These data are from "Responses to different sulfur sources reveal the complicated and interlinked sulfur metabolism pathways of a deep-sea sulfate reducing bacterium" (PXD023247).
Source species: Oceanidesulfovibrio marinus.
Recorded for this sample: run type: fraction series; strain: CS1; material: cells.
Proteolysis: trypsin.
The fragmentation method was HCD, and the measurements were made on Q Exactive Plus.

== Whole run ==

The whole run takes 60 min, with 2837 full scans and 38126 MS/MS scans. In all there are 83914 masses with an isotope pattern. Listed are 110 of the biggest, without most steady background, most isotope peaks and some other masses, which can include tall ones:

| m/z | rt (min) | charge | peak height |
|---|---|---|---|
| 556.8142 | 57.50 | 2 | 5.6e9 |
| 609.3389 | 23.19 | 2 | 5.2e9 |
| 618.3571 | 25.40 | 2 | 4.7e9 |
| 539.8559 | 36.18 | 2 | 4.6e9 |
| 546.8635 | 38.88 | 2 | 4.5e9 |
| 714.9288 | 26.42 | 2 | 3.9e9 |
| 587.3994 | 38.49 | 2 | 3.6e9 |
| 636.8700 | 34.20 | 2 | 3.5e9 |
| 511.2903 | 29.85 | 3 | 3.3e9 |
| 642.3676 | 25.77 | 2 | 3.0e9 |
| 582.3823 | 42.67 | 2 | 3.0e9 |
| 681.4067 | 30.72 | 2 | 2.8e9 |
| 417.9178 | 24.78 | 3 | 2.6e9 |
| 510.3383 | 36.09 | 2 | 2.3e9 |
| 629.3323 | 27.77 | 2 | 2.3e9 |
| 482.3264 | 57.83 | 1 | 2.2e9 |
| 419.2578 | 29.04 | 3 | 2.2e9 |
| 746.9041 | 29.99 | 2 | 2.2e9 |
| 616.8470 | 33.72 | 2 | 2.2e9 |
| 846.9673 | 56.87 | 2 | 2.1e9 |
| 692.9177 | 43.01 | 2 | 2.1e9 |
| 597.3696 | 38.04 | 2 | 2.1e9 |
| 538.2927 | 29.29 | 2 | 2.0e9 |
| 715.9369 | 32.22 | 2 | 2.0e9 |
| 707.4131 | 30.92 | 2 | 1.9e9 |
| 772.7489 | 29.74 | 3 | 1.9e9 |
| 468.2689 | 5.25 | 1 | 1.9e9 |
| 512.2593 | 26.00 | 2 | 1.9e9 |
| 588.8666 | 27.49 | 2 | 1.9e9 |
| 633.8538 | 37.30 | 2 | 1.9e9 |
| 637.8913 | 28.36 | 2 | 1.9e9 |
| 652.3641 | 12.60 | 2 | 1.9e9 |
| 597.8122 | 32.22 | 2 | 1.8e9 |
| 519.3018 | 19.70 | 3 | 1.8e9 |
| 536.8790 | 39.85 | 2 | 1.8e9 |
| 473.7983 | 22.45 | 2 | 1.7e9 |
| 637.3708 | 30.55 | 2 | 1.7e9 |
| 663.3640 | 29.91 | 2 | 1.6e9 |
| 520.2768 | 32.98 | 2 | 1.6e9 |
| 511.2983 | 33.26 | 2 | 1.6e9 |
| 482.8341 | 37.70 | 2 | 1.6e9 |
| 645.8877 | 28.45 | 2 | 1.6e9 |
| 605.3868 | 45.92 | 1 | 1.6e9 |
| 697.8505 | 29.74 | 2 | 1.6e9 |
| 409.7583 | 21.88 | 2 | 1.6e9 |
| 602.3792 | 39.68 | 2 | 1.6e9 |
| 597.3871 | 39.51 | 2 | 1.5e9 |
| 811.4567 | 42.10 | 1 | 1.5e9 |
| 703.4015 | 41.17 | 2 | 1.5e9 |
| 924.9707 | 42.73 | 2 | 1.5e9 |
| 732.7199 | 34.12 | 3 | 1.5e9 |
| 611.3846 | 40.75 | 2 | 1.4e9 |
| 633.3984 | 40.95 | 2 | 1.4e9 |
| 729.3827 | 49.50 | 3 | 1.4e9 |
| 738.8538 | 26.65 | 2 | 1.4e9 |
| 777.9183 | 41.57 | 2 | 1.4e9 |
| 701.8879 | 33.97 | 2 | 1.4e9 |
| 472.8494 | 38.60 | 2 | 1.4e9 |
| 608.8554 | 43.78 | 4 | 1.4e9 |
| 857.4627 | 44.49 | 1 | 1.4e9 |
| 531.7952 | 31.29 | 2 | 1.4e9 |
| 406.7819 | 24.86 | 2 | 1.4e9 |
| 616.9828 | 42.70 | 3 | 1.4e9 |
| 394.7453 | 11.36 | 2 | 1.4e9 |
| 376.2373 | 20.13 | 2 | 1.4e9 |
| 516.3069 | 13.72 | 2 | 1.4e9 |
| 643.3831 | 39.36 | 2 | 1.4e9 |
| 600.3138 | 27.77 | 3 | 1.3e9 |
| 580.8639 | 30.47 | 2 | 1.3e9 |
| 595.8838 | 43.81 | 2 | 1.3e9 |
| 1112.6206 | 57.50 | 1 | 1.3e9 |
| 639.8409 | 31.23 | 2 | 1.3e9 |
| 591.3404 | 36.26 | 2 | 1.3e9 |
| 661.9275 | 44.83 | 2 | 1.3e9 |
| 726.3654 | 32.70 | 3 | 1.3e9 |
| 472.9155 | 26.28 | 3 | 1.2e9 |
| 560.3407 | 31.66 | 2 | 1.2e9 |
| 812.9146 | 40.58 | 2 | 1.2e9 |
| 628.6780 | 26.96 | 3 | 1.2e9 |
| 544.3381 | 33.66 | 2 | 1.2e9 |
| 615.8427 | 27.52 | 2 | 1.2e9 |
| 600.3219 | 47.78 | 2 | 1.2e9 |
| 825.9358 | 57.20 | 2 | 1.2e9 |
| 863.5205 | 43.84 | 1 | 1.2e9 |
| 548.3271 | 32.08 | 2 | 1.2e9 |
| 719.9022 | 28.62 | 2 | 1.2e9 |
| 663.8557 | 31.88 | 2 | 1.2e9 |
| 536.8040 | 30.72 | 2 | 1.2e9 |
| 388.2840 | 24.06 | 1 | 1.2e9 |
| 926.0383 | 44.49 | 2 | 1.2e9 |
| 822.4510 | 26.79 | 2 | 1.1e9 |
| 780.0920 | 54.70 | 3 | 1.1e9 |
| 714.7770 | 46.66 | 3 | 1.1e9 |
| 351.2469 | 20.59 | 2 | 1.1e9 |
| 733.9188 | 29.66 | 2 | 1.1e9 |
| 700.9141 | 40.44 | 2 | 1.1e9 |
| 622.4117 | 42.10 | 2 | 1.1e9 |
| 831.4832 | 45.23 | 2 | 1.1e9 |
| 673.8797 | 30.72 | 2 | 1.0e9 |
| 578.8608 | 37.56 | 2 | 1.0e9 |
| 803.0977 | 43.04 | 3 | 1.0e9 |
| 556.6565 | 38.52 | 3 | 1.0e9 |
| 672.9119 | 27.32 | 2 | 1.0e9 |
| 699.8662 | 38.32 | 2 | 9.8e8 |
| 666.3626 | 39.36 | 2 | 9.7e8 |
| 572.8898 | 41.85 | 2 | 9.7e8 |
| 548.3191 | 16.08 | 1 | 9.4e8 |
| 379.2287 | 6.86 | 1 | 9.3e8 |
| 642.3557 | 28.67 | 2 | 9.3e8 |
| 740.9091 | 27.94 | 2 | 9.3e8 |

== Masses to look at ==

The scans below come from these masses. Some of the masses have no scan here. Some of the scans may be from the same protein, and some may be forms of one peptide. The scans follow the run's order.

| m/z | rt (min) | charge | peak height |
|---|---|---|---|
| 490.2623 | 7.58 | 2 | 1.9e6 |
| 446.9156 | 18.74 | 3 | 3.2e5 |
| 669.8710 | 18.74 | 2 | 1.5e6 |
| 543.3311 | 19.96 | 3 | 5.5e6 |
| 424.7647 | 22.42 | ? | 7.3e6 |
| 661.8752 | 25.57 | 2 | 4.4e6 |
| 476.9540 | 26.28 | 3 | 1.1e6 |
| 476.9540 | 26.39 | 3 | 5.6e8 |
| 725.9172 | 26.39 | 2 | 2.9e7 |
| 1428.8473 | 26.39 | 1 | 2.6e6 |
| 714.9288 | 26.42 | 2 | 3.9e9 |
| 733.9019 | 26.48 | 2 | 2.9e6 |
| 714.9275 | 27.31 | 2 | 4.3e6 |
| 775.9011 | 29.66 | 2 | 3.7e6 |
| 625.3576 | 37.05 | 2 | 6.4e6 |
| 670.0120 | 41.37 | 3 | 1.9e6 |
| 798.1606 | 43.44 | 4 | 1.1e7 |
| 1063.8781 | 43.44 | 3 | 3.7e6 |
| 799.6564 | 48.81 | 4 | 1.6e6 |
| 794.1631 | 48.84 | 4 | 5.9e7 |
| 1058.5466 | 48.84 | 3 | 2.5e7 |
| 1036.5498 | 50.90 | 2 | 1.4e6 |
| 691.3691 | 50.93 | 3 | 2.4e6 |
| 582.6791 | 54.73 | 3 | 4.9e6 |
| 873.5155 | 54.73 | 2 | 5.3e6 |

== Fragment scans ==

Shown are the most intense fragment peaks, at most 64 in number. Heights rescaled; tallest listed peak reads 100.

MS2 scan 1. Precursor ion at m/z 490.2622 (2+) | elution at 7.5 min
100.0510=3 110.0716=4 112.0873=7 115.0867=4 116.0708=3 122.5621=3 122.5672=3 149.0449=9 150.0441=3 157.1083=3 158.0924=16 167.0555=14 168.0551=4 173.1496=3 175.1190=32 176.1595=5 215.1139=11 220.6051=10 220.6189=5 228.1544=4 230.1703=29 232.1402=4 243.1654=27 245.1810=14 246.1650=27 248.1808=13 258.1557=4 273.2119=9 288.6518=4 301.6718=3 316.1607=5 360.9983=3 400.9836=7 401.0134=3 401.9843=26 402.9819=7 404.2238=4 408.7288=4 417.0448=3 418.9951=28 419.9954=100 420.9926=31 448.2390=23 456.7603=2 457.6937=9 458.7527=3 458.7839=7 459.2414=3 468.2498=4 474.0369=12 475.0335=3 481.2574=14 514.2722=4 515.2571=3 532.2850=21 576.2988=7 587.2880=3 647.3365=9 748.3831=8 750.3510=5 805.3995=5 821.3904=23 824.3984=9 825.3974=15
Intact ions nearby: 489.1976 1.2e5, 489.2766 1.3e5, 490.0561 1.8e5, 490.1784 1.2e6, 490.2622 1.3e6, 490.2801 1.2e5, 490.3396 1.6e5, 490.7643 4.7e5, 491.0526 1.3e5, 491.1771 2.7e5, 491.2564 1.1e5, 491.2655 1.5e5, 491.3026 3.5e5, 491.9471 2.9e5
Peptide: (tmt)-SMQAGTR
Conf.: good
Other possibilities: (tmt)-SMQATGR, speculative
The order of two neighbouring residues is in doubt.
Protein: NADH-quinone oxidoreductase subunit I (nuoI, A0A6P1ZHE7)
Marked peaks under the best match: {"y1": 175.1190, "y4": 404.2238, "y5": 532.2850, "b2": 448.2390, "b3": 576.2988, "b4": 647.3365, "b6": 805.3995, "y1-18": 157.1083, "y1-17": 158.0924, "y2-18": 258.1557, "y3-17": 316.1607, "y5-18": 514.2722, "y5-17": 515.2571, "precursor-18^2+": 481.2574, "immonium R-17": 112.0873, "whole tag": 230.1703}

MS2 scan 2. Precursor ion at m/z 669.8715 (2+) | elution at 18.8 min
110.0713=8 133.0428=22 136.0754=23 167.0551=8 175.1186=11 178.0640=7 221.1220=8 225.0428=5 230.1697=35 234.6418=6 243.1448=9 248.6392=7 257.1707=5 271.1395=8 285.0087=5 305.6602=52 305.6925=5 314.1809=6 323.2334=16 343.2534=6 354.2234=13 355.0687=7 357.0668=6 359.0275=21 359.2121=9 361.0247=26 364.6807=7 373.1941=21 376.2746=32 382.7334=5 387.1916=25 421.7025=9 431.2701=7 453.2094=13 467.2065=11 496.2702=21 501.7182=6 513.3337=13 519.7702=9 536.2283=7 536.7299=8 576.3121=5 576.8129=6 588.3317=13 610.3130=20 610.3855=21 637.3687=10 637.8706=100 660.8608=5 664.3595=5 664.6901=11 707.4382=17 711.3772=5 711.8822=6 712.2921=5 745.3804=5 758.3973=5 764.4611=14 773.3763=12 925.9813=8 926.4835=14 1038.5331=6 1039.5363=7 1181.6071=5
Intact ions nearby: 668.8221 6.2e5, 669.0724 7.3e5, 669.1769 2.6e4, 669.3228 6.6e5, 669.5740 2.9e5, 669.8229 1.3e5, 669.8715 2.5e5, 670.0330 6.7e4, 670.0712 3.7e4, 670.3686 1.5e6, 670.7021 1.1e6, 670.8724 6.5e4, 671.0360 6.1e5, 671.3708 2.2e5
Peptide: (tmt)-LM(ox)EAGESK(tmt)
Conf.: good
Protein: Rubrerythrin family protein (DQK91_18445, A0A6P1ZBK7)
Marked peaks: {"y1": 376.2746, "b1": 343.2534, "precursor-64^2+": 637.8706, "precursor-18^2+": 660.8608, "whole tag": 230.1697}
Probable second peptide in the scan: (tmt)-EHNYC(cam)C(cam)SAGGGVINC(cam)GPPHK(tmt) (4+, m/z 668.82): b2 496.2702, y2 513.3337, b3 610.3130, y3 610.3855, y4 707.4382, y5 764.4611, b4 773.3763, y7 1038.5331

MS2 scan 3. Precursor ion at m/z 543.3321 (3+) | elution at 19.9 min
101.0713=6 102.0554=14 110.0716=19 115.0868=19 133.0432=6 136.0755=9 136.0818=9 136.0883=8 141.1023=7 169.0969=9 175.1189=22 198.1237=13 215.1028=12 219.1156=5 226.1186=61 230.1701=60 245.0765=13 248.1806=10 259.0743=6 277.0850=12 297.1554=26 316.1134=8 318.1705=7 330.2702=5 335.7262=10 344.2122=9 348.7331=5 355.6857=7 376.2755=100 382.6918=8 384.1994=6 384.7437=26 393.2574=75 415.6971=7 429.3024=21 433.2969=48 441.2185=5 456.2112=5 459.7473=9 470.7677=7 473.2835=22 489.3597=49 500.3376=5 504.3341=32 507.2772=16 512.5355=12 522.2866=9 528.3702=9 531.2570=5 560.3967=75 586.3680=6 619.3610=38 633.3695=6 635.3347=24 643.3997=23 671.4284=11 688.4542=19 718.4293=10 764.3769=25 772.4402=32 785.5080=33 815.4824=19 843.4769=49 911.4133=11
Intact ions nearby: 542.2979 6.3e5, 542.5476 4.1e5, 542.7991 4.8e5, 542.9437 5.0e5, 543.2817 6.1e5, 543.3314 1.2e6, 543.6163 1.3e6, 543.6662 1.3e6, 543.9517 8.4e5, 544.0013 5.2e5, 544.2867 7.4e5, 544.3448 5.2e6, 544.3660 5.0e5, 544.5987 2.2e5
Peptide: AK(tmt)VDEAPQAIK(tmt)
Conf.: firm
Protein: Large ribosomal subunit protein bL12 (rplL, A0A6P1ZGX8)
Marked peaks: {"y1": 376.2755, "y2": 489.3597, "y3": 560.3967, "y4": 688.4542, "y5": 785.5080, "y5^2+": 393.2574, "b2": 429.3024, "b3": 528.3702, "b4": 643.3997, "b5": 772.4402, "b6": 843.4769, "b7^2+": 470.7677, "y4-17": 671.4284, "y5-17^2+": 384.7437, "a6": 815.4824, "int AP-28": 141.1023, "int AP": 169.0969, "int PQ-28": 198.1237, "int VD": 215.1028, "int PQ": 226.1186, "int DE": 245.0765, "int APQ": 297.1554, "int DEA": 316.1134, "immonium Q": 101.0713, "immonium E": 102.0554, "whole tag": 230.1701}

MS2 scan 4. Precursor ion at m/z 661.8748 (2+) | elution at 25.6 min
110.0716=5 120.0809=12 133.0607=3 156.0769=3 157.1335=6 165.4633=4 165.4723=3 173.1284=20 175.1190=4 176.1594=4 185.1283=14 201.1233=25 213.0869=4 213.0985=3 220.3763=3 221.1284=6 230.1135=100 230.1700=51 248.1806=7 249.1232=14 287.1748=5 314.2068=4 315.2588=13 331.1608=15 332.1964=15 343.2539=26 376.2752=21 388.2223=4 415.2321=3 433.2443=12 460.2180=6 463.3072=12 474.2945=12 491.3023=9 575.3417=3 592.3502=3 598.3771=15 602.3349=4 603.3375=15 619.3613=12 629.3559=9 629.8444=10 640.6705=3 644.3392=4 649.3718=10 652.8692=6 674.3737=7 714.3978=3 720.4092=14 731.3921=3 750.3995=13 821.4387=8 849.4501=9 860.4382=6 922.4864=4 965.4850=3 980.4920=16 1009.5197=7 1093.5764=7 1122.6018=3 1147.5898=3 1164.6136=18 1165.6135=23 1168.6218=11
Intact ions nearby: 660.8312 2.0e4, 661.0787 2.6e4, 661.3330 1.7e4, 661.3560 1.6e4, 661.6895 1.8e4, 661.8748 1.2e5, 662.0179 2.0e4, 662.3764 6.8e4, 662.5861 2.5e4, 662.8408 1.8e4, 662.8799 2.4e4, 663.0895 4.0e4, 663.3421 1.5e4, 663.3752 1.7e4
Peptide: (tmt)-LMEAGESK(tmt)
Conf.: firm
Protein: Rubrerythrin family protein (DQK91_18445, A0A6P1ZBK7)
Marked peaks: {"y1": 376.2752, "y2": 463.3072, "y3": 592.3502, "y4": 649.3718, "y5": 720.4092, "y6": 849.4501, "y7": 980.4920, "b1": 343.2539, "b2": 474.2945, "b3": 603.3375, "b4": 674.3737, "b5": 731.3921, "b6": 860.4382, "a1": 315.2588, "a3": 575.3417, "precursor-18^2+": 652.8692, "whole tag": 230.1700}

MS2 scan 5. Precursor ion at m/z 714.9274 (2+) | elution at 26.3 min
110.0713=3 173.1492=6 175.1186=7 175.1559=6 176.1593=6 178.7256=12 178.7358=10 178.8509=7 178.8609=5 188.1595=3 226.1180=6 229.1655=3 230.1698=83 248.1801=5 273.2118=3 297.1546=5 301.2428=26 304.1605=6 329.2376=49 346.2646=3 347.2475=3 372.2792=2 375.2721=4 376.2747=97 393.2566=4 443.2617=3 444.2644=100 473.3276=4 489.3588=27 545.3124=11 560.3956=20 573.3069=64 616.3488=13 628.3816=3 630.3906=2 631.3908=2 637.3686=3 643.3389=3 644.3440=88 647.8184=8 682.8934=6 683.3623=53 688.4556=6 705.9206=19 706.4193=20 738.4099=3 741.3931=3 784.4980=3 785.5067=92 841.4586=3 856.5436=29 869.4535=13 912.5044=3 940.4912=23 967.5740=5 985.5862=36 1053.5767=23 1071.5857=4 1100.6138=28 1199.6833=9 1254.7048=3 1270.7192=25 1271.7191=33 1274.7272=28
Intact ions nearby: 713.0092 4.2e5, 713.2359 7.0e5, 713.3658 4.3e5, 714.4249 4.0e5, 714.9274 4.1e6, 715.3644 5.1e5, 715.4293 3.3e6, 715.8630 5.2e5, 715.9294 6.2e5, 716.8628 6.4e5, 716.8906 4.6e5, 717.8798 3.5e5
Compared with scan 3, this peptide measures about 199.13 Da lighter. The peaks in common include that scan's y1, y2, y3, y4, y5 and y5^2+. Shifted by that mass: scan 3's b3 to 329.2376 (b1 here), b4 to 444.2644 (b2 here), b5 to 573.3069 (b3 here), b6 to 644.3440 (b4 here).
Peptide: (tmt)-VDEAPQAIK(tmt)
Conf.: firm
Protein: Large ribosomal subunit protein bL12 (rplL, A0A6P1ZGX8)
Marked peaks: {"y1": 376.2747, "y2": 489.3588, "y3": 560.3956, "y4": 688.4556, "y5": 785.5067, "y5^2+": 393.2566, "y6": 856.5436, "y7": 985.5862, "y8": 1100.6138, "b1": 329.2376, "b2": 444.2644, "b3": 573.3069, "b4": 644.3440, "b5": 741.3931, "b6": 869.4535, "b7": 940.4912, "b8": 1053.5767, "y7-18": 967.5740, "a1": 301.2428, "a3": 545.3124, "a4": 616.3488, "a6": 841.4586, "precursor-18^2+": 705.9206, "int PQ": 226.1180, "int APQ": 297.1546, "whole tag": 230.1698, "precursor-18^2+ 13C": 706.4193}

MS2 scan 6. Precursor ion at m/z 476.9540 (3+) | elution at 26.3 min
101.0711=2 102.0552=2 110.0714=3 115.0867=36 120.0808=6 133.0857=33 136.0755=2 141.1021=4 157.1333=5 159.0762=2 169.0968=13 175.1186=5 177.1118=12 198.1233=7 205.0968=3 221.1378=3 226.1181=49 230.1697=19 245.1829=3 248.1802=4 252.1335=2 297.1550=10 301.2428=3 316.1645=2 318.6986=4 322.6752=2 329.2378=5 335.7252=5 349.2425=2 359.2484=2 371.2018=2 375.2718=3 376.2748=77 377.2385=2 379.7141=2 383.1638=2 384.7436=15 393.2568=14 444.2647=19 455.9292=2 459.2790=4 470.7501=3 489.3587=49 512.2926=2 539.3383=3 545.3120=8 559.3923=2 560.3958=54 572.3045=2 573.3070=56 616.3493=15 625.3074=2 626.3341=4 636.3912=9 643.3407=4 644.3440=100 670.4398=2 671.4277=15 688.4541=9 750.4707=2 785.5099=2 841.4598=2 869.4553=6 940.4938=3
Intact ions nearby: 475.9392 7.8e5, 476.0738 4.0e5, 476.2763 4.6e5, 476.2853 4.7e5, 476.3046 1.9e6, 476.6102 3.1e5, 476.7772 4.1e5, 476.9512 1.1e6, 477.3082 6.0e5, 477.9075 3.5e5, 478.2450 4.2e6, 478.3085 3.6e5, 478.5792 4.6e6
Same neutral mass as scan 5, in a different charge state and at about the same time. Shared peaks include that scan's b6, b7, y1, y2, y3, y4, y5 and y5^2+.
Peptide: (tmt)-VDEAPQAIK(tmt)
Conf.: firm
Protein: Large ribosomal subunit protein bL12 (rplL, A0A6P1ZGX8)
Marked peaks: {"y1": 376.2748, "y2": 489.3587, "y2^2+": 245.1829, "y3": 560.3958, "y4": 688.4541, "y5": 785.5099, "y5^2+": 393.2568, "b1": 329.2378, "b2": 444.2647, "b3": 573.3070, "b4": 644.3440, "b6": 869.4553, "b7": 940.4938, "y1-17": 359.2484, "y4-18": 670.4398, "y4-17": 671.4277, "y5-17^2+": 384.7436, "b4-18": 626.3341, "a1": 301.2428, "a3": 545.3120, "a4": 616.3493, "a6": 841.4598, "int AP-28": 141.1021, "int AP": 169.0968, "int PQ-28": 198.1233, "int PQ": 226.1181, "int APQ": 297.1550, "immonium Q": 101.0711, "immonium E": 102.0552, "whole tag": 230.1697}

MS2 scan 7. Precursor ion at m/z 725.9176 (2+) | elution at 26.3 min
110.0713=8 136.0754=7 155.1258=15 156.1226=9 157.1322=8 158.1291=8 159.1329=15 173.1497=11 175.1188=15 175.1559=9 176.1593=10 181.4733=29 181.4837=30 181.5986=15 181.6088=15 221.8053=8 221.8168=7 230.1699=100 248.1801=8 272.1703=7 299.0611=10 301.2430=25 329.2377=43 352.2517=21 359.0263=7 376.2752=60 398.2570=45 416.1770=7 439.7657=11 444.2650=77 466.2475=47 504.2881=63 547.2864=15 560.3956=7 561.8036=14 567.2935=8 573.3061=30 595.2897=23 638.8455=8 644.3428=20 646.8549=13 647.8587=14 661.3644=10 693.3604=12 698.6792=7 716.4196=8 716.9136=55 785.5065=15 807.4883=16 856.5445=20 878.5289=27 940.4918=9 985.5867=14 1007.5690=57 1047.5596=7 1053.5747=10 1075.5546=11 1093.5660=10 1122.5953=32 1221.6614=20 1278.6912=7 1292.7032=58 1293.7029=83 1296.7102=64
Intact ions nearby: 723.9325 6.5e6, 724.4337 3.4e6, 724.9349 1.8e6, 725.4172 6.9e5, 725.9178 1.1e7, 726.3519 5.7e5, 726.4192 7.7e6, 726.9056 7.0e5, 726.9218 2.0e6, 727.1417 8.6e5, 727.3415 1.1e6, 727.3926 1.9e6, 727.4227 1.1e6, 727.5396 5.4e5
Peptide: no confident match

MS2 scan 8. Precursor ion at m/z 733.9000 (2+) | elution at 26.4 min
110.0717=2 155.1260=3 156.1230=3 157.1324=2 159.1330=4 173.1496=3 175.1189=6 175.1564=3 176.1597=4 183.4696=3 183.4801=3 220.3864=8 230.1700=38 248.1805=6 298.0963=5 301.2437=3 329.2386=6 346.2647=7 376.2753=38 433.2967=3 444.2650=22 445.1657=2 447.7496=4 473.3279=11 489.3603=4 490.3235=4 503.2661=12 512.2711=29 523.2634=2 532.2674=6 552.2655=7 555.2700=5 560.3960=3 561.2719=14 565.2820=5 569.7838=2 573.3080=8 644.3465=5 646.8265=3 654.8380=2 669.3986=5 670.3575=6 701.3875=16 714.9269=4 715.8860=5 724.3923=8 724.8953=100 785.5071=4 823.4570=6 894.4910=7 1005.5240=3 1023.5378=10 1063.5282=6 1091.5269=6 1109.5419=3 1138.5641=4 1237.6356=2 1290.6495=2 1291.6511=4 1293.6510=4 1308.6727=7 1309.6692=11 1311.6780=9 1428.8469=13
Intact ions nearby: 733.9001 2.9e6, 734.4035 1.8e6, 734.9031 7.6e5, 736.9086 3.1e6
Peptide: unidentified

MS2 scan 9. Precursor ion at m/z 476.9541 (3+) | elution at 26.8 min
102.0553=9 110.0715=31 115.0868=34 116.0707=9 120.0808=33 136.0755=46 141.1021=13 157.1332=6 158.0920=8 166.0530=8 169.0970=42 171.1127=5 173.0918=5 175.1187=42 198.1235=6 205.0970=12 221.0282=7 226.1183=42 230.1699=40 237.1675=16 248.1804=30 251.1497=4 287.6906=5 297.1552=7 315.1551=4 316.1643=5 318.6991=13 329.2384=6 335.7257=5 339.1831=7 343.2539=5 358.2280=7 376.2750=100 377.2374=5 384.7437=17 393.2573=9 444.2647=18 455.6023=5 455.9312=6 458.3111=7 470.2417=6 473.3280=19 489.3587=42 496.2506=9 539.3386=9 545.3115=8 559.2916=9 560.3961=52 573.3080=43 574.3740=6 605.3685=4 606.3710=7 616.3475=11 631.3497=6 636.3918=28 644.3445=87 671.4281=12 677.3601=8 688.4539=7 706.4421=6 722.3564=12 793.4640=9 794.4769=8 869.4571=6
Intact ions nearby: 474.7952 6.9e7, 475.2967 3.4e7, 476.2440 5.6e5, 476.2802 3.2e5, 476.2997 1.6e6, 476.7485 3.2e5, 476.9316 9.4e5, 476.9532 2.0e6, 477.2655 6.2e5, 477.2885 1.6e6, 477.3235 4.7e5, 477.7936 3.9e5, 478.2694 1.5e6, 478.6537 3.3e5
The same neutral mass as scan 5, at another charge. Recurring here: scan 5's b3, b4, b6, y1, y2, y3, y4 and y5^2+.
Peptide: (tmt)-VDEAPQAIK(tmt)
Conf.: firm
Protein: Large ribosomal subunit protein bL12 (rplL, A0A6P1ZGX8)
Marked peaks: {"y1": 376.2750, "y2": 489.3587, "y3": 560.3961, "y4": 688.4539, "y5^2+": 393.2573, "b1": 329.2384, "b2": 444.2647, "b3": 573.3080, "b4": 644.3445, "b6": 869.4571, "y4-17": 671.4281, "y5-17^2+": 384.7437, "a3": 545.3115, "a4": 616.3475, "int APQ": 297.1552, "immonium E": 102.0553, "whole tag": 230.1699}

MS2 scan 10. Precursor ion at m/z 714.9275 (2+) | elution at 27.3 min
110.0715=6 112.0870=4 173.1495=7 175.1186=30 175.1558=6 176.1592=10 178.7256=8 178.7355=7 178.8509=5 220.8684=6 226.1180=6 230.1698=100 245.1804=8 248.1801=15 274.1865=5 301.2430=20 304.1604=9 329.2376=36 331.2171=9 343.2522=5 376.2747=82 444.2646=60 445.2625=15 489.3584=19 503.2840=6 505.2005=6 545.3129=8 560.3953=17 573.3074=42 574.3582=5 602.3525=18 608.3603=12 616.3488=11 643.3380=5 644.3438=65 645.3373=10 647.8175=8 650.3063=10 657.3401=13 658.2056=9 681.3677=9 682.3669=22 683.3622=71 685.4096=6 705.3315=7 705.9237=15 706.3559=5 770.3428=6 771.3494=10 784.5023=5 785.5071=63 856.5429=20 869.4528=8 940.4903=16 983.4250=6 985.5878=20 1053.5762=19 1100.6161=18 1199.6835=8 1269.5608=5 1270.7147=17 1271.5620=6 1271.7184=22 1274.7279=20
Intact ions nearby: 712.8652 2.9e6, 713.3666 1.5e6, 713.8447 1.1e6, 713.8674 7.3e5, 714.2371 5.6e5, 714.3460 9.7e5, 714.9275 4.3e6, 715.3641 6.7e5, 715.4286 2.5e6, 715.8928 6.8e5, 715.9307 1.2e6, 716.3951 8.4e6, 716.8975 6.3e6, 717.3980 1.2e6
The same neutral mass as scan 9, at another charge and at about the same time. Shared peaks include that scan's b1, b2, b3, b4, b6, y1, y2 and y3.
Peptide: (tmt)-VDEAPQAIK(tmt)
Conf.: firm
Protein: Large ribosomal subunit protein bL12 (rplL, A0A6P1ZGX8)
Marked peaks: {"y1": 376.2747, "y2": 489.3584, "y3": 560.3953, "y5": 785.5071, "y6": 856.5429, "y7": 985.5878, "y8": 1100.6161, "b1": 329.2376, "b2": 444.2646, "b3": 573.3074, "b4": 644.3438, "b6": 869.4528, "b7": 940.4903, "b8": 1053.5762, "a1": 301.2430, "a3": 545.3129, "a4": 616.3488, "precursor-18^2+": 705.9237, "int PQ": 226.1180, "whole tag": 230.1698}

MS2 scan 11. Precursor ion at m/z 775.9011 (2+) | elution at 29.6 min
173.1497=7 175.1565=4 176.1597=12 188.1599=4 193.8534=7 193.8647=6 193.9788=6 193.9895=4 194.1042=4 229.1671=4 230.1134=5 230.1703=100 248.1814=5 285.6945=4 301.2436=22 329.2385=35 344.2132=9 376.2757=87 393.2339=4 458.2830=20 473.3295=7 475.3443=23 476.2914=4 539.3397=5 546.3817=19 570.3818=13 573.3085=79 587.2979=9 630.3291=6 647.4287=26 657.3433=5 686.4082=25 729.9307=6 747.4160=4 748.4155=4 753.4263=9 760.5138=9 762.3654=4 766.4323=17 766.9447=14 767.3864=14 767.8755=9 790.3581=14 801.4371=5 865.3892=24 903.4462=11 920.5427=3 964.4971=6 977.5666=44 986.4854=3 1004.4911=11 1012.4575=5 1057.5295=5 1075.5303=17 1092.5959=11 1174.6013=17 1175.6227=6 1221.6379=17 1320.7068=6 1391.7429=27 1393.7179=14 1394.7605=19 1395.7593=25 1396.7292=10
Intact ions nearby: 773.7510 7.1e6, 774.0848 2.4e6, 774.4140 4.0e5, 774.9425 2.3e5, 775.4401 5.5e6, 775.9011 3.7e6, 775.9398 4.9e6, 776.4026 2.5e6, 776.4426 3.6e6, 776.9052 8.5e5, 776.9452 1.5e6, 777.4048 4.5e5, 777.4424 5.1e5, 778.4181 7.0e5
Peptide: (tmt)-NNEYDFYK(tmt)
Conf.: firm
Protein: NADH-quinone oxidoreductase subunit I (nuoI, A0A6P1ZHE7)
Marked peaks: {"y1": 376.2757, "y2": 539.3397, "y3": 686.4082, "y4": 801.4371, "y5": 964.4971, "b1": 344.2132, "b3": 587.2979, "b5": 865.3892, "b6": 1012.4575, "y6-18": 1075.5303, "precursor-17^2+": 767.3864, "whole tag": 230.1703}
Probable second peptide in the scan: (tmt)-VEDGC(cam)ITAVK(tmt) (2+, m/z 775.44): b2 458.2830, y2 475.3443, y3 546.3817, b3 573.3085, b4 630.3291, y4 647.4287, y5 760.5138, b5 790.3581, b6 903.4462, y6 920.5427, y7 977.5666, b7 1004.4911, y8 1092.5959, b9 1174.6013, y9 1221.6379

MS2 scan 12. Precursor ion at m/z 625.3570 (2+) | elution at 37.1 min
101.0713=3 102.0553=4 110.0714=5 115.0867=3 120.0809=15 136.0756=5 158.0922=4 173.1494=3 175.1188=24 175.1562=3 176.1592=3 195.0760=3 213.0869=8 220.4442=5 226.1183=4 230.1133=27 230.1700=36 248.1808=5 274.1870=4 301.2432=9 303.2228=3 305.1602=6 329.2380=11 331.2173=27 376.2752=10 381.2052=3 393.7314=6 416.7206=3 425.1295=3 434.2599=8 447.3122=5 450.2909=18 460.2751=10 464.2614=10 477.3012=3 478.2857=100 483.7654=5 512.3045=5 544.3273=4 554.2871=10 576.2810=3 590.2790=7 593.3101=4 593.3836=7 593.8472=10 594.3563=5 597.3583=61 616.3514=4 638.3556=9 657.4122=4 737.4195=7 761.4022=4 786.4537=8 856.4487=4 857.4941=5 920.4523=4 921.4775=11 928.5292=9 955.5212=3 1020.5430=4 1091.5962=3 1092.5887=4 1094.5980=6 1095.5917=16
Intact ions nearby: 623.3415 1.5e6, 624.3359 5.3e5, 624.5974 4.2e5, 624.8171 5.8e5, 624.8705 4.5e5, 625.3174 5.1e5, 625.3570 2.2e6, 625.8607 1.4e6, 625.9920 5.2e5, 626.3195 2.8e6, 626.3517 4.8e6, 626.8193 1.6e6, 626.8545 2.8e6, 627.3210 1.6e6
Peptide: (tmt)-VSQIEAAFR
Conf.: firm
Protein: RNA methyltransferase (E8L03_07425, A0ABX6NEN6)
Marked peaks: {"y1": 175.1188, "y4": 464.2614, "y8": 921.4775, "b1": 329.2380, "b3": 544.3273, "b4": 657.4122, "b5": 786.4537, "b6": 857.4941, "b7": 928.5292, "y1-17": 158.0922, "y2-17": 305.1602, "y5-17": 576.2810, "a1": 301.2432, "precursor-18^2+": 616.3514, "immonium Q": 101.0713, "immonium E": 102.0553, "immonium F": 120.0809, "whole tag": 230.1700}

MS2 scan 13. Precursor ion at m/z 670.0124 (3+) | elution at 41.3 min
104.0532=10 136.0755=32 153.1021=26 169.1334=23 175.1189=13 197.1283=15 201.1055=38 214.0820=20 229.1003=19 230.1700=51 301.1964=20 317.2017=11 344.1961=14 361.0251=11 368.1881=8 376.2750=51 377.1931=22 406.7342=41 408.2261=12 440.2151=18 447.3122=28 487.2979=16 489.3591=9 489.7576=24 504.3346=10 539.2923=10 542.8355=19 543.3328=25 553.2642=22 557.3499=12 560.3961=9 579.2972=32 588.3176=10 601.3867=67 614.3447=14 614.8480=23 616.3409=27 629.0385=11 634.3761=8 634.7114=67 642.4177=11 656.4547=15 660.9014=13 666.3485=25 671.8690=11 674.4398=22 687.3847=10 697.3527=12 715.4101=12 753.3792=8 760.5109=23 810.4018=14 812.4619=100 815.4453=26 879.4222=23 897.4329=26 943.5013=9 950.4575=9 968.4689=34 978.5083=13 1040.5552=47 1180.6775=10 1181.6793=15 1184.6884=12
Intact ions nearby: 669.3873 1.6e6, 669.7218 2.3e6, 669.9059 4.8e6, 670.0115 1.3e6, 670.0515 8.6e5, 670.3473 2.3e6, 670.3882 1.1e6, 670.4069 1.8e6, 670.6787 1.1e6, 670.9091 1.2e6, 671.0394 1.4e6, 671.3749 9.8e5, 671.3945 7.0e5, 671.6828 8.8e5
Peptide: (tmt)-YC(cam)ISGSAPMPVEALQR
Conf.: firm
Protein: Long-chain fatty acid--CoA ligase (E8L03_02525, A0ABX6NCS5)
Marked peaks: {"y1": 175.1189, "y4": 487.2979, "y5": 616.3409, "y6": 715.4101, "y7": 812.4619, "y7^2+": 406.7342, "y8": 943.5013, "y9": 1040.5552, "b2": 553.2642, "b3": 666.3485, "b4": 753.3792, "b5": 810.4018, "b6": 897.4329, "b7": 968.4689, "b6-18": 879.4222, "b7-18": 950.4575, "immonium M": 104.0532, "immonium Y": 136.0755, "whole tag": 230.1700}

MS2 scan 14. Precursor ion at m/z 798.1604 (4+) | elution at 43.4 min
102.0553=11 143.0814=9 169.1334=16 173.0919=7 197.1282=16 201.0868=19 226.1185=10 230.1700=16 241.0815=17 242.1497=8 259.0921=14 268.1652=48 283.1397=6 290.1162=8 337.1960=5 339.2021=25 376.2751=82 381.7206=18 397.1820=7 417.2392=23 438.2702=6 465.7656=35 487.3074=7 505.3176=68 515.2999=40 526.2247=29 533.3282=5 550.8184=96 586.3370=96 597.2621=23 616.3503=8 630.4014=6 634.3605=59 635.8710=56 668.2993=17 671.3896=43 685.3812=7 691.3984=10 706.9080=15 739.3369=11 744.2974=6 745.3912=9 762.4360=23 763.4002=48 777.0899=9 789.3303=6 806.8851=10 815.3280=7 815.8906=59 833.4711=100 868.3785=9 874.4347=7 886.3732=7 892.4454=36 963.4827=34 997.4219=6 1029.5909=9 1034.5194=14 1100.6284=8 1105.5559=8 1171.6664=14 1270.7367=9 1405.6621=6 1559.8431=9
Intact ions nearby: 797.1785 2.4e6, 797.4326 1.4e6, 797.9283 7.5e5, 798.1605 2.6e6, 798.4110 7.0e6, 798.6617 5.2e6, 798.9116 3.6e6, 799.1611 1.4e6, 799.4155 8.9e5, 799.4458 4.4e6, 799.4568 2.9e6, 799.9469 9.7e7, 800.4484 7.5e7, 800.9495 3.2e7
Peptide: (tmt)-FGVSAAAPVAAVAAM(ox)PGAGGGEAAAEEEEK(tmt)
Conf.: firm
Protein: Large ribosomal subunit protein bL12 (rplL, A0A6P1ZGX8)
Marked peaks: {"y1": 376.2751, "y2": 505.3176, "y3": 634.3605, "y4": 763.4002, "y5": 892.4454, "y6": 963.4827, "y7": 1034.5194, "y8": 1105.5559, "y12": 1405.6621, "y15^2+": 815.8906, "b3": 533.3282, "b5": 691.3984, "b6": 762.4360, "b7": 833.4711, "b9": 1029.5909, "b10": 1100.6284, "b11": 1171.6664, "b12": 1270.7367, "b15": 1559.8431, "y2-18": 487.3074, "y3-18": 616.3503, "y4-18": 745.3912, "y5-18": 874.4347, "y15-18^2+": 806.8851, "int AA": 143.0814, "int PV-28": 169.1334, "int EA-28": 173.0919, "int PV": 197.1282, "int EA": 201.0868, "int PGA": 226.1185, "int EE-18": 241.0815, "int VAA": 242.1497, "int EE": 259.0921, "int APV": 268.1652, "int PGAG": 283.1397, "int AAM(ox)": 290.1162, "int AAPV": 339.2021, "int PGAGGG": 397.1820, "int PVAAV": 438.2702, "immonium E": 102.0553, "whole tag": 230.1700}

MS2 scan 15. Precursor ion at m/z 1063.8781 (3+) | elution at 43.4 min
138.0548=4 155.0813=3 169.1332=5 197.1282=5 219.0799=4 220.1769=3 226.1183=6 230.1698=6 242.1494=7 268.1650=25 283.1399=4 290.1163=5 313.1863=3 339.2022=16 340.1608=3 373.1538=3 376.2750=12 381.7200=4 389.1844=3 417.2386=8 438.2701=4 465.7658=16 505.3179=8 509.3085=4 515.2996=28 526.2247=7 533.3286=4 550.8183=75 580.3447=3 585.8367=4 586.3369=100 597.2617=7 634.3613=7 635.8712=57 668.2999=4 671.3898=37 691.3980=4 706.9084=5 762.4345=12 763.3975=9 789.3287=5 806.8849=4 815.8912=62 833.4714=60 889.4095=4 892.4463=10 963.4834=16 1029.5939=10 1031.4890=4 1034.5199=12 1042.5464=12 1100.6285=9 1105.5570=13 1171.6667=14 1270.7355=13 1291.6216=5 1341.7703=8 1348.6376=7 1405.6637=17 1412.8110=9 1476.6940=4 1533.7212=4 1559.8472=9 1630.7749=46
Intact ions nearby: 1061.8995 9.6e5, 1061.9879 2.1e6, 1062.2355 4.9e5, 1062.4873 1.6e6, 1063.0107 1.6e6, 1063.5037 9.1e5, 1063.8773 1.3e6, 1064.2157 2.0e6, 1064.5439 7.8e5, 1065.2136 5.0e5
Same neutral mass as scan 14, at another charge and at about the same time. The peaks in common include that scan's y3, y4, y5, y6, y7, y8, y12 and y15^2+.
Peptide: (tmt)-FGVSAAAPVAAVAAM(ox)PGAGGGEAAAEEEEK(tmt)
Conf.: firm
Protein: Large ribosomal subunit protein bL12 (rplL, A0A6P1ZGX8)
Marked peaks: {"y1": 376.2750, "y2": 505.3179, "y3": 634.3613, "y4": 763.3975, "y5": 892.4463, "y6": 963.4834, "y7": 1034.5199, "y8": 1105.5570, "y10": 1291.6216, "y11": 1348.6376, "y12": 1405.6637, "y13": 1476.6940, "y14": 1533.7212, "y15": 1630.7749, "y15^2+": 815.8912, "y16^2+": 889.4095, "b3": 533.3286, "b5": 691.3980, "b6": 762.4345, "b7": 833.4714, "b9": 1029.5939, "b10": 1100.6285, "b11": 1171.6667, "b12": 1270.7355, "b13": 1341.7703, "b14": 1412.8110, "b15": 1559.8472, "y15-18^2+": 806.8849, "precursor-64^3+": 1042.5464, "int PG": 155.0813, "int PV-28": 169.1332, "int PV": 197.1282, "int AM(ox)": 219.0799, "int PGA": 226.1183, "int VAA": 242.1494, "int APV": 268.1650, "int PGAG": 283.1399, "int AAM(ox)": 290.1163, "int AAVA": 313.1863, "int AAPV": 339.2022, "int PGAGG": 340.1608, "int AM(ox)PG": 373.1538, "int VAAM(ox)": 389.1844, "int PVAAV": 438.2701, "int PVAAVA": 509.3085, "whole tag": 230.1698}

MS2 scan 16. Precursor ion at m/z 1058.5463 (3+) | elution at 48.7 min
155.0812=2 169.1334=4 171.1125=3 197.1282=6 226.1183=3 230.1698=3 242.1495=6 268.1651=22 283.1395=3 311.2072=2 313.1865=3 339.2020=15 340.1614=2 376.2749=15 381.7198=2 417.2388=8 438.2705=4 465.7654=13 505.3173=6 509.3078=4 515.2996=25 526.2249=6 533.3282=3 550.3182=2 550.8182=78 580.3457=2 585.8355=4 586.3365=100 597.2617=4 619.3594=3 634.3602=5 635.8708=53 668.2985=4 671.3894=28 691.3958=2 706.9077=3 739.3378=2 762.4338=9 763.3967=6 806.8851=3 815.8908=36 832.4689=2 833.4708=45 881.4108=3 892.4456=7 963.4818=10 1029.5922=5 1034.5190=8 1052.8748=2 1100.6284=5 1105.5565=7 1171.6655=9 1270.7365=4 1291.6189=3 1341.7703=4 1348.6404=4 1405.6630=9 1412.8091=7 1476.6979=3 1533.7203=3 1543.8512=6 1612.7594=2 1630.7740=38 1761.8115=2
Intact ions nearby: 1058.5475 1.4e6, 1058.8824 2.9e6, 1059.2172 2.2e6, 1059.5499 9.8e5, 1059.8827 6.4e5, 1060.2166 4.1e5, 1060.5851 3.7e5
Compared with scan 15, the neutral mass is about 16.00 Da lighter. The peaks in common include that scan's y8, y10, y11, y12, y13, y14, y15 and y15^2+. Moved by the same mass, divided by the ion's charge: that scan's b15 to 1543.8512, y16^2+ to 881.4108.
Peptide: (tmt)-FGVSAAAPVAAVAAMPGAGGGEAAAEEEEK(tmt)
Conf.: firm
Protein: Large ribosomal subunit protein bL12 (rplL, A0A6P1ZGX8)
Marked peaks: {"y1": 376.2749, "y2": 505.3173, "y3": 634.3602, "y4": 763.3967, "y5": 892.4456, "y6": 963.4818, "y7": 1034.5190, "y8": 1105.5565, "y10": 1291.6189, "y11": 1348.6404, "y12": 1405.6630, "y13": 1476.6979, "y14": 1533.7203, "y15": 1630.7740, "y15^2+": 815.8908, "y16": 1761.8115, "y16^2+": 881.4108, "b3": 533.3282, "b5": 691.3958, "b6": 762.4338, "b7": 833.4708, "b9": 1029.5922, "b10": 1100.6284, "b11": 1171.6655, "b12": 1270.7365, "b13": 1341.7703, "b14": 1412.8091, "b15": 1543.8512, "y15-18": 1612.7594, "y15-18^2+": 806.8851, "precursor-17^3+": 1052.8748, "int PGA": 226.1183, "int VAA": 242.1495, "int APV": 268.1651, "int PGAG": 283.1395, "int AAVA": 313.1865, "int AAPV": 339.2020, "int PGAGG": 340.1614, "int PVAAV": 438.2705, "int PVAAVA": 509.3078, "whole tag": 230.1698}

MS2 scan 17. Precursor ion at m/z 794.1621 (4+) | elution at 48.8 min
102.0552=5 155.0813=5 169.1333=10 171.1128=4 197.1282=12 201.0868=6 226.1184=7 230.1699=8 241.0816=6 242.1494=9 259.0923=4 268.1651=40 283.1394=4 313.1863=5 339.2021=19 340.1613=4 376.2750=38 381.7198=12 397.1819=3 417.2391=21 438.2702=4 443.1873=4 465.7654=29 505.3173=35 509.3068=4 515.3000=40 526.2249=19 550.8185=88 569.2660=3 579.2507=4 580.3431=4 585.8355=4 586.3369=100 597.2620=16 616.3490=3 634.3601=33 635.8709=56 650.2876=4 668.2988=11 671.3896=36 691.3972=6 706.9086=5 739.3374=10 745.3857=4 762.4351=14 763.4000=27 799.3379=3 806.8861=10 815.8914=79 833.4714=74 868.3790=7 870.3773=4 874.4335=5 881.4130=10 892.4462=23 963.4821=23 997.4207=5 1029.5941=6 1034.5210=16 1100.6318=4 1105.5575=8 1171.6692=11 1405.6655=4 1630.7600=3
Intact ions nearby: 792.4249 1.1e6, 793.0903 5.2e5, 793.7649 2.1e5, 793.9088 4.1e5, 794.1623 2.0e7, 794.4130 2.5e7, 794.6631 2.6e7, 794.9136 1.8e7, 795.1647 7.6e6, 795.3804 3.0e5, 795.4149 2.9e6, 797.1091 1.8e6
Same neutral mass as scan 16, in a different charge state and at about the same time. Recurring here: that scan's y4, y5, y6, y7, y8, y12, y15^2+ and y16^2+.
Peptide: (tmt)-FGVSAAAPVAAVAAMPGAGGGEAAAEEEEK(tmt)
Conf.: firm
Protein: Large ribosomal subunit protein bL12 (rplL, A0A6P1ZGX8)
Marked peaks: {"y1": 376.2750, "y2": 505.3173, "y3": 634.3601, "y4": 763.4000, "y5": 892.4462, "y6": 963.4821, "y7": 1034.5210, "y8": 1105.5575, "y12": 1405.6655, "y15^2+": 815.8914, "y16^2+": 881.4130, "b5": 691.3972, "b6": 762.4351, "b7": 833.4714, "b9": 1029.5941, "b10": 1100.6318, "b11": 1171.6692, "y3-18": 616.3490, "y4-18": 745.3857, "y5-18": 874.4335, "y15-18^2+": 806.8861, "int PG": 155.0813, "int PV-28": 169.1333, "int VA": 171.1128, "int PV": 197.1282, "int EA": 201.0868, "int PGA": 226.1184, "int EE-18": 241.0816, "int VAA": 242.1494, "int EE": 259.0923, "int APV": 268.1651, "int PGAG": 283.1394, "int AAVA": 313.1863, "int AAPV": 339.2021, "int PGAGG": 340.1613, "int PGAGGG": 397.1819, "int PVAAV": 438.2702, "int PVAAVA": 509.3068, "immonium E": 102.0552, "whole tag": 230.1699}

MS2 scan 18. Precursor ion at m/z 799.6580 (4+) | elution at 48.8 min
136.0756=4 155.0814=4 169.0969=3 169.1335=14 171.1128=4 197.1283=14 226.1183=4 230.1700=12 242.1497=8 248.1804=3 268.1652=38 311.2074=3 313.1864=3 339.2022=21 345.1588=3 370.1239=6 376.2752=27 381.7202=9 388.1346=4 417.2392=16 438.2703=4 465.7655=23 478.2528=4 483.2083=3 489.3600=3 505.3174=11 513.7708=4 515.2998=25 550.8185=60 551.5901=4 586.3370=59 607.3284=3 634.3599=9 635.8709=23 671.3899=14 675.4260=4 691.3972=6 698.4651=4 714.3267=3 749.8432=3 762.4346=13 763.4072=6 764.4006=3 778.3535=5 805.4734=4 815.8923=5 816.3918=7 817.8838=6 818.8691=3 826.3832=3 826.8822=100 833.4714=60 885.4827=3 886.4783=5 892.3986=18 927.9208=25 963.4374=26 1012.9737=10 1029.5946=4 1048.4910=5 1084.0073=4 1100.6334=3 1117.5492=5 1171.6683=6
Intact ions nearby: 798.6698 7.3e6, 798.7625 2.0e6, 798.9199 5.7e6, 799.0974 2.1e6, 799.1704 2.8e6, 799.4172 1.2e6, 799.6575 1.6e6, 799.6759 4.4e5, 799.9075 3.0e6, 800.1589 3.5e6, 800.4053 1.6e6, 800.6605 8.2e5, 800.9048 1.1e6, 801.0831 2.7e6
Compared with scan 17, this peptide measures about 21.98 Da heavier. Shared peaks include scan 17's b7, b9, b10, b11, y1, y2, y3 and y4. Moved by the same mass, divided by the ion's charge: scan 17's y15^2+ to 826.8822, y16^2+ to 892.3986.
Peptide: (tmt)-FGVSAAAPVAAVAAMPGAGGGEAAAEEEEK(tmt) and a sodium ion in place of a proton (+21.982 Da), position not fixed by the fragments
Conf.: good
Protein: Large ribosomal subunit protein bL12 (rplL, A0A6P1ZGX8)
Marked peaks: {"y1": 376.2752, "y2": 505.3174, "y3": 634.3599, "y4": 763.4072, "y12^2+": 714.3267, "y13^2+": 749.8432, "y14^2+": 778.3535, "y15^2+": 826.8822, "y16^2+": 892.3986, "y17^2+": 927.9208, "y18^2+": 963.4374, "y19^2+": 1012.9737, "y20^2+": 1048.4910, "y21^2+": 1084.0073, "b5": 691.3972, "b6": 762.4346, "b7": 833.4714, "b9": 1029.5946, "b10": 1100.6334, "b11": 1171.6683, "y15-18^2+": 817.8838, "a7": 805.4734, "int PG": 155.0814, "int AP": 169.0969, "int PV-28": 169.1335, "int VA": 171.1128, "int PV": 197.1283, "int PGA": 226.1183, "int VAA": 242.1497, "int APV": 268.1652, "int AAVA": 313.1864, "int AAPV": 339.2022, "int EEE-18": 370.1239, "int EEE": 388.1346, "int PVAAV": 438.2703, "whole tag": 230.1700}

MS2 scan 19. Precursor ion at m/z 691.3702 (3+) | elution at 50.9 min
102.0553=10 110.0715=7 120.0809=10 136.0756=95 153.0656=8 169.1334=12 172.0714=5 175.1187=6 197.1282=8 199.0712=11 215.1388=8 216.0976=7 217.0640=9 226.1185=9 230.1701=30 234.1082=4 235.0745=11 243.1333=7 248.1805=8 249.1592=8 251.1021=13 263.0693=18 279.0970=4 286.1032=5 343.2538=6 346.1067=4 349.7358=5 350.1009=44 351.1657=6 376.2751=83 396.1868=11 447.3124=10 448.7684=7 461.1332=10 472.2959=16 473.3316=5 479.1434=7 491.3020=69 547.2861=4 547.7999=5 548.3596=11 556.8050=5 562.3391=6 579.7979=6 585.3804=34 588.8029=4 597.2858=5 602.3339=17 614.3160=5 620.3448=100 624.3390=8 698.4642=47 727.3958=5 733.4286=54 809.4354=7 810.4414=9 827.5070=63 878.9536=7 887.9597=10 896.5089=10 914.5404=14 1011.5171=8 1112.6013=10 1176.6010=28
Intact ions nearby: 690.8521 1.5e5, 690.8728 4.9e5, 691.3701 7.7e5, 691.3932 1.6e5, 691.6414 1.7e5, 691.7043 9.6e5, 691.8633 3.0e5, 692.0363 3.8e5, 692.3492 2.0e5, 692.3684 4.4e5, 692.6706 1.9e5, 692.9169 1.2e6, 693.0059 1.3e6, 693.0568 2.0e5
Peptide: (tmt)-LELLESM(ox)DYLEDK(tmt)
Conf.: firm
Protein: MinD/ParA family protein (E8L03_12470, A0ABX6NI05)
Marked peaks: {"y1": 376.2751, "y2": 491.3020, "y3": 620.3448, "y4": 733.4286, "y6": 1011.5171, "b1": 343.2538, "b2": 472.2959, "b3": 585.3804, "b4": 698.4642, "b5": 827.5070, "b6": 914.5404, "b8": 1176.6010, "y3-18": 602.3339, "b8-64": 1112.6013, "int EL-28": 215.1388, "int SM(ox)-18": 217.0640, "int SM(ox)": 235.0745, "int EL": 243.1333, "int DY-28": 251.1021, "int M(ox)D": 263.0693, "int DY": 279.0970, "int SM(ox)D": 350.1009, "int ESM(ox)D": 479.1434, "immonium E": 102.0553, "immonium Y": 136.0756, "whole tag": 230.1701}

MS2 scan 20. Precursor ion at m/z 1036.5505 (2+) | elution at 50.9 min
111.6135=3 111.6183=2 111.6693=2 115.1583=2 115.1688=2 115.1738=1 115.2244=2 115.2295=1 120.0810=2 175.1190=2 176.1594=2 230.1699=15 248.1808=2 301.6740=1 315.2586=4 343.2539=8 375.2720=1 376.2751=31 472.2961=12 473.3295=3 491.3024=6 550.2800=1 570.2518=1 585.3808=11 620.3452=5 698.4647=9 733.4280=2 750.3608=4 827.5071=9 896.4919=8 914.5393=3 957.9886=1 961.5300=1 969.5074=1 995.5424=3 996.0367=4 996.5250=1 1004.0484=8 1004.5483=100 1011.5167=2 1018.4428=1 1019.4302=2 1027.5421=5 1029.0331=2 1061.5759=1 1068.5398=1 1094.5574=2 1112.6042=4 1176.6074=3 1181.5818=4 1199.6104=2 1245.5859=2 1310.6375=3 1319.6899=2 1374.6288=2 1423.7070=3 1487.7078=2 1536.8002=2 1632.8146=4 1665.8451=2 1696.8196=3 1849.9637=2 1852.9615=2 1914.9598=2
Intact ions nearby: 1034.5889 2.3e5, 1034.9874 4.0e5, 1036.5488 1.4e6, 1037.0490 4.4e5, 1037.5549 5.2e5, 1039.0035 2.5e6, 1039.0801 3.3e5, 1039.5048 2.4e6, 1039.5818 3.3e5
The same neutral mass as scan 19, in a different charge state and at about the same time. Shared peaks include that scan's b5, b6, b8, y1, y2, y3, y4 and y6.
Peptide: (tmt)-LELLESM(ox)DYLEDK(tmt)
Conf.: firm
Protein: MinD/ParA family protein (E8L03_12470, A0ABX6NI05)
Marked peaks: {"y1": 376.2751, "y2": 491.3024, "y3": 620.3452, "y4": 733.4280, "y5": 896.4919, "y6": 1011.5167, "y8": 1245.5859, "y9": 1374.6288, "y10": 1487.7078, "b1": 343.2539, "b2": 472.2961, "b3": 585.3808, "b4": 698.4647, "b5": 827.5071, "b6": 914.5393, "b7": 1061.5759, "b8": 1176.6074, "b12": 1696.8196, "y7-64": 1094.5574, "y8-64": 1181.5818, "y9-64": 1310.6375, "y10-64": 1423.7070, "y11-64": 1536.8002, "y12-64": 1665.8451, "b8-64": 1112.6042, "b12-64": 1632.8146, "a1": 315.2586, "precursor-64^2+": 1004.5483, "precursor-18^2+": 1027.5421, "whole tag": 230.1699}

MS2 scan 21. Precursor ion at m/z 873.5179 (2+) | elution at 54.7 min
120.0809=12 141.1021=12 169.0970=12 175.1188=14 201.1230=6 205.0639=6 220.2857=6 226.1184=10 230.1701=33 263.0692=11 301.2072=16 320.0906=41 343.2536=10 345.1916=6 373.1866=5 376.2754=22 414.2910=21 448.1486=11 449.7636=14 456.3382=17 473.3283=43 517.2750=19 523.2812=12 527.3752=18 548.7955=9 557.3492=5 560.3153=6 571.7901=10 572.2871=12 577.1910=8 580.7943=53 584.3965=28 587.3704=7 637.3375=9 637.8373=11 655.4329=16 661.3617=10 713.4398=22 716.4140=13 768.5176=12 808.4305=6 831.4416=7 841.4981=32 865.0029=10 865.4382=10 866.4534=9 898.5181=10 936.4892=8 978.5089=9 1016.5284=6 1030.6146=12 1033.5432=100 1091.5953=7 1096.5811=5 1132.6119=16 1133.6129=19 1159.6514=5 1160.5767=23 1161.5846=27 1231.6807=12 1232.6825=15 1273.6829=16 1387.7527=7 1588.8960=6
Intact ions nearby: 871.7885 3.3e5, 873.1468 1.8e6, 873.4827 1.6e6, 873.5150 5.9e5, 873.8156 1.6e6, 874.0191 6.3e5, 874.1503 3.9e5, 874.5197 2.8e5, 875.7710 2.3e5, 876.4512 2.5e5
Peptide: (tmt)-ALLQLFDENPK(tmt)
Conf.: firm
Protein: Glycosyltransferase family 2 protein (E8L03_01835, A0ABX6NAX1)
Marked peaks: {"y1": 376.2754, "y2": 473.3283, "y3": 587.3704, "y4": 716.4140, "y5": 831.4416, "y6": 978.5089, "y7": 1091.5953, "b1": 301.2072, "b2": 414.2910, "b3": 527.3752, "b4": 655.4329, "b5": 768.5176, "b7": 1030.6146, "b8": 1159.6514, "precursor-17^2+": 865.0029, "immonium F": 120.0809, "whole tag": 230.1701}
Probable second peptide in the scan: (tmt)-LLQEQGM(ox)DLLVVPAGFTASQVR (3+, m/z 873.15): y1 175.1188, b2 456.3382, y5 560.3153, b3 584.3965, y6 661.3617, b4 713.4398, y7 808.4305, b5 841.4981, b6 898.5181, y9 936.4892, y10 1033.5432, y11 1132.6119, b8 1160.5767, y12 1231.6807

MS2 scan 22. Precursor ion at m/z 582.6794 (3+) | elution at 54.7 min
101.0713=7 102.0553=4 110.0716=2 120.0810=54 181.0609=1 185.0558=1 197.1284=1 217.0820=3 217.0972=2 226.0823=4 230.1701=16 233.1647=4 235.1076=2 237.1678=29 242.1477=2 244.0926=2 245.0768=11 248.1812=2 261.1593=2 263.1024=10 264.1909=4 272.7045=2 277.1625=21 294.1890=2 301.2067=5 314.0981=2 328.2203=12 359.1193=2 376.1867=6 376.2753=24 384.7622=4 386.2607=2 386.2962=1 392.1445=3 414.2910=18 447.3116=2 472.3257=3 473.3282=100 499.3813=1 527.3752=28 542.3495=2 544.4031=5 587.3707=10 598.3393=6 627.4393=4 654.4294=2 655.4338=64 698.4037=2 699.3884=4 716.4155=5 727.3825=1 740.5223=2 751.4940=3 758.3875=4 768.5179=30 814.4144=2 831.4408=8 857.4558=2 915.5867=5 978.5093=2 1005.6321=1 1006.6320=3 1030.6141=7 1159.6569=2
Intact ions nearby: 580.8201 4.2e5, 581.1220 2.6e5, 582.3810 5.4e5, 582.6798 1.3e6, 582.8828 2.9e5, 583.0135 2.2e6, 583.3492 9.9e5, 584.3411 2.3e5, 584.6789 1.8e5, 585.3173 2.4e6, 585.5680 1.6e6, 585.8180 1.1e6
The same neutral mass as scan 21, at another charge and at about the same time. The peaks in common include that scan's b7, b8, y1, y2, y3, y4, y5 and y6.
Peptide: (tmt)-ALLQLFDENPK(tmt)
Conf.: firm
Protein: Glycosyltransferase family 2 protein (E8L03_01835, A0ABX6NAX1)
Marked peaks: {"y1": 376.2753, "y2": 473.3282, "y2^2+": 237.1678, "y3": 587.3707, "y3^2+": 294.1890, "y4": 716.4155, "y5": 831.4408, "y6": 978.5093, "b1": 301.2067, "b2": 414.2910, "b3": 527.3752, "b4": 655.4338, "b5": 768.5179, "b6": 915.5867, "b7": 1030.6141, "b8": 1159.6569, "y4-18": 698.4037, "y4-17": 699.3884, "y5-17": 814.4144, "b5-17": 751.4940, "a2": 386.2962, "a3": 499.3813, "a4": 627.4393, "a5": 740.5223, "int DE-28": 217.0820, "int EN-18": 226.0823, "int LF-28": 233.1647, "int FD-28": 235.1076, "int LQ": 242.1477, "int EN": 244.0926, "int DE": 245.0768, "int LF": 261.1593, "int FD": 263.1024, "int DEN": 359.1193, "int LFD": 376.1867, "int FDE": 392.1445, "immonium Q": 101.0713, "immonium E": 102.0553, "immonium F": 120.0810, "whole tag": 230.1701}

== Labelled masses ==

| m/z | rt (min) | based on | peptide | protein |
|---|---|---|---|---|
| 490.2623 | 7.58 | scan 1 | (tmt)-SMQAGTR | nuoI |
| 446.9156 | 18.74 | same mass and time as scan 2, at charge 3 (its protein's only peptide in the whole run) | (tmt)-LM(ox)EAGESK(tmt) | Rubrerythrin family protein (A0A6P1ZBK7) (rests on one peptide) |
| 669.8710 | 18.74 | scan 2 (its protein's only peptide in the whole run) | (tmt)-LM(ox)EAGESK(tmt) | Rubrerythrin family protein (A0A6P1ZBK7) (rests on one peptide) |
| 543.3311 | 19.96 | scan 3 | AK(tmt)VDEAPQAIK(tmt) | rplL |
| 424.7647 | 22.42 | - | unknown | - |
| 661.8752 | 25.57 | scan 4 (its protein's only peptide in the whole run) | (tmt)-LMEAGESK(tmt) | Rubrerythrin family protein (A0A6P1ZBK7) (rests on one peptide) |
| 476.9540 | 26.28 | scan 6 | (tmt)-VDEAPQAIK(tmt) | rplL |
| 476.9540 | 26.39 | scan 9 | (tmt)-VDEAPQAIK(tmt) | rplL |
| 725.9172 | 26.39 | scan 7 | unknown | - |
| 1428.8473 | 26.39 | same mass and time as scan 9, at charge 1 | (tmt)-VDEAPQAIK(tmt) | rplL |
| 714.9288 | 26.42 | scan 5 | (tmt)-VDEAPQAIK(tmt) | rplL |
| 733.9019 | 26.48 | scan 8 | unknown | - |
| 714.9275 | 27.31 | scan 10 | (tmt)-VDEAPQAIK(tmt) | rplL |
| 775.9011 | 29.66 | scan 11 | (tmt)-NNEYDFYK(tmt) | nuoI |
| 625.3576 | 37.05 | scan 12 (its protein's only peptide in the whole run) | (tmt)-VSQIEAAFR | RNA methyltransferase (A0ABX6NEN6) (rests on one peptide) |
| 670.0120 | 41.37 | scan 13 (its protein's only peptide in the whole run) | (tmt)-YC(cam)ISGSAPMPVEALQR | Long-chain fatty acid--CoA ligase (A0ABX6NCS5) (rests on one peptide) |
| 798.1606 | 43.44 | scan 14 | (tmt)-FGVSAAAPVAAVAAM(ox)PGAGGGEAAAEEEEK(tmt) | rplL |
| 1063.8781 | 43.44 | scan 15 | (tmt)-FGVSAAAPVAAVAAM(ox)PGAGGGEAAAEEEEK(tmt) | rplL |
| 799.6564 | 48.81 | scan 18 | (tmt)-FGVSAAAPVAAVAAMPGAGGGEAAAEEEEK(tmt) plus a sodium ion in place of a proton (+21.982 Da), site not determined | rplL |
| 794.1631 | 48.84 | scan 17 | (tmt)-FGVSAAAPVAAVAAMPGAGGGEAAAEEEEK(tmt) | rplL |
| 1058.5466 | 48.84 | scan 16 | (tmt)-FGVSAAAPVAAVAAMPGAGGGEAAAEEEEK(tmt) | rplL |
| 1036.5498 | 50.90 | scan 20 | (tmt)-LELLESM(ox)DYLEDK(tmt) | MinD/ParA family protein (A0ABX6NI05) |
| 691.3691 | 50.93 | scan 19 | (tmt)-LELLESM(ox)DYLEDK(tmt) | MinD/ParA family protein (A0ABX6NI05) |
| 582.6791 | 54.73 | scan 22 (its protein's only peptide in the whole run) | (tmt)-ALLQLFDENPK(tmt) | Glycosyltransferase family 2 protein (A0ABX6NAX1) (rests on one peptide) |
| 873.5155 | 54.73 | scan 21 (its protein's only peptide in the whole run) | (tmt)-ALLQLFDENPK(tmt) | Glycosyltransferase family 2 protein (A0ABX6NAX1) (rests on one peptide) |

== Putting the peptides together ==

- Scans 1 and 11: 2 peptides of NADH-quinone oxidoreductase subunit I (nuoI, A0A6P1ZHE7). These scans cover residues 75-81 and 144-151 of its 178 residues.
- Scans 3, 5, 6, 9, 10, 14, 15, 16, 17 and 18: 3 peptides of Large ribosomal subunit protein bL12 (rplL, A0A6P1ZGX8). These scans cover residues 32-61 and 95-105 of its 130 residues.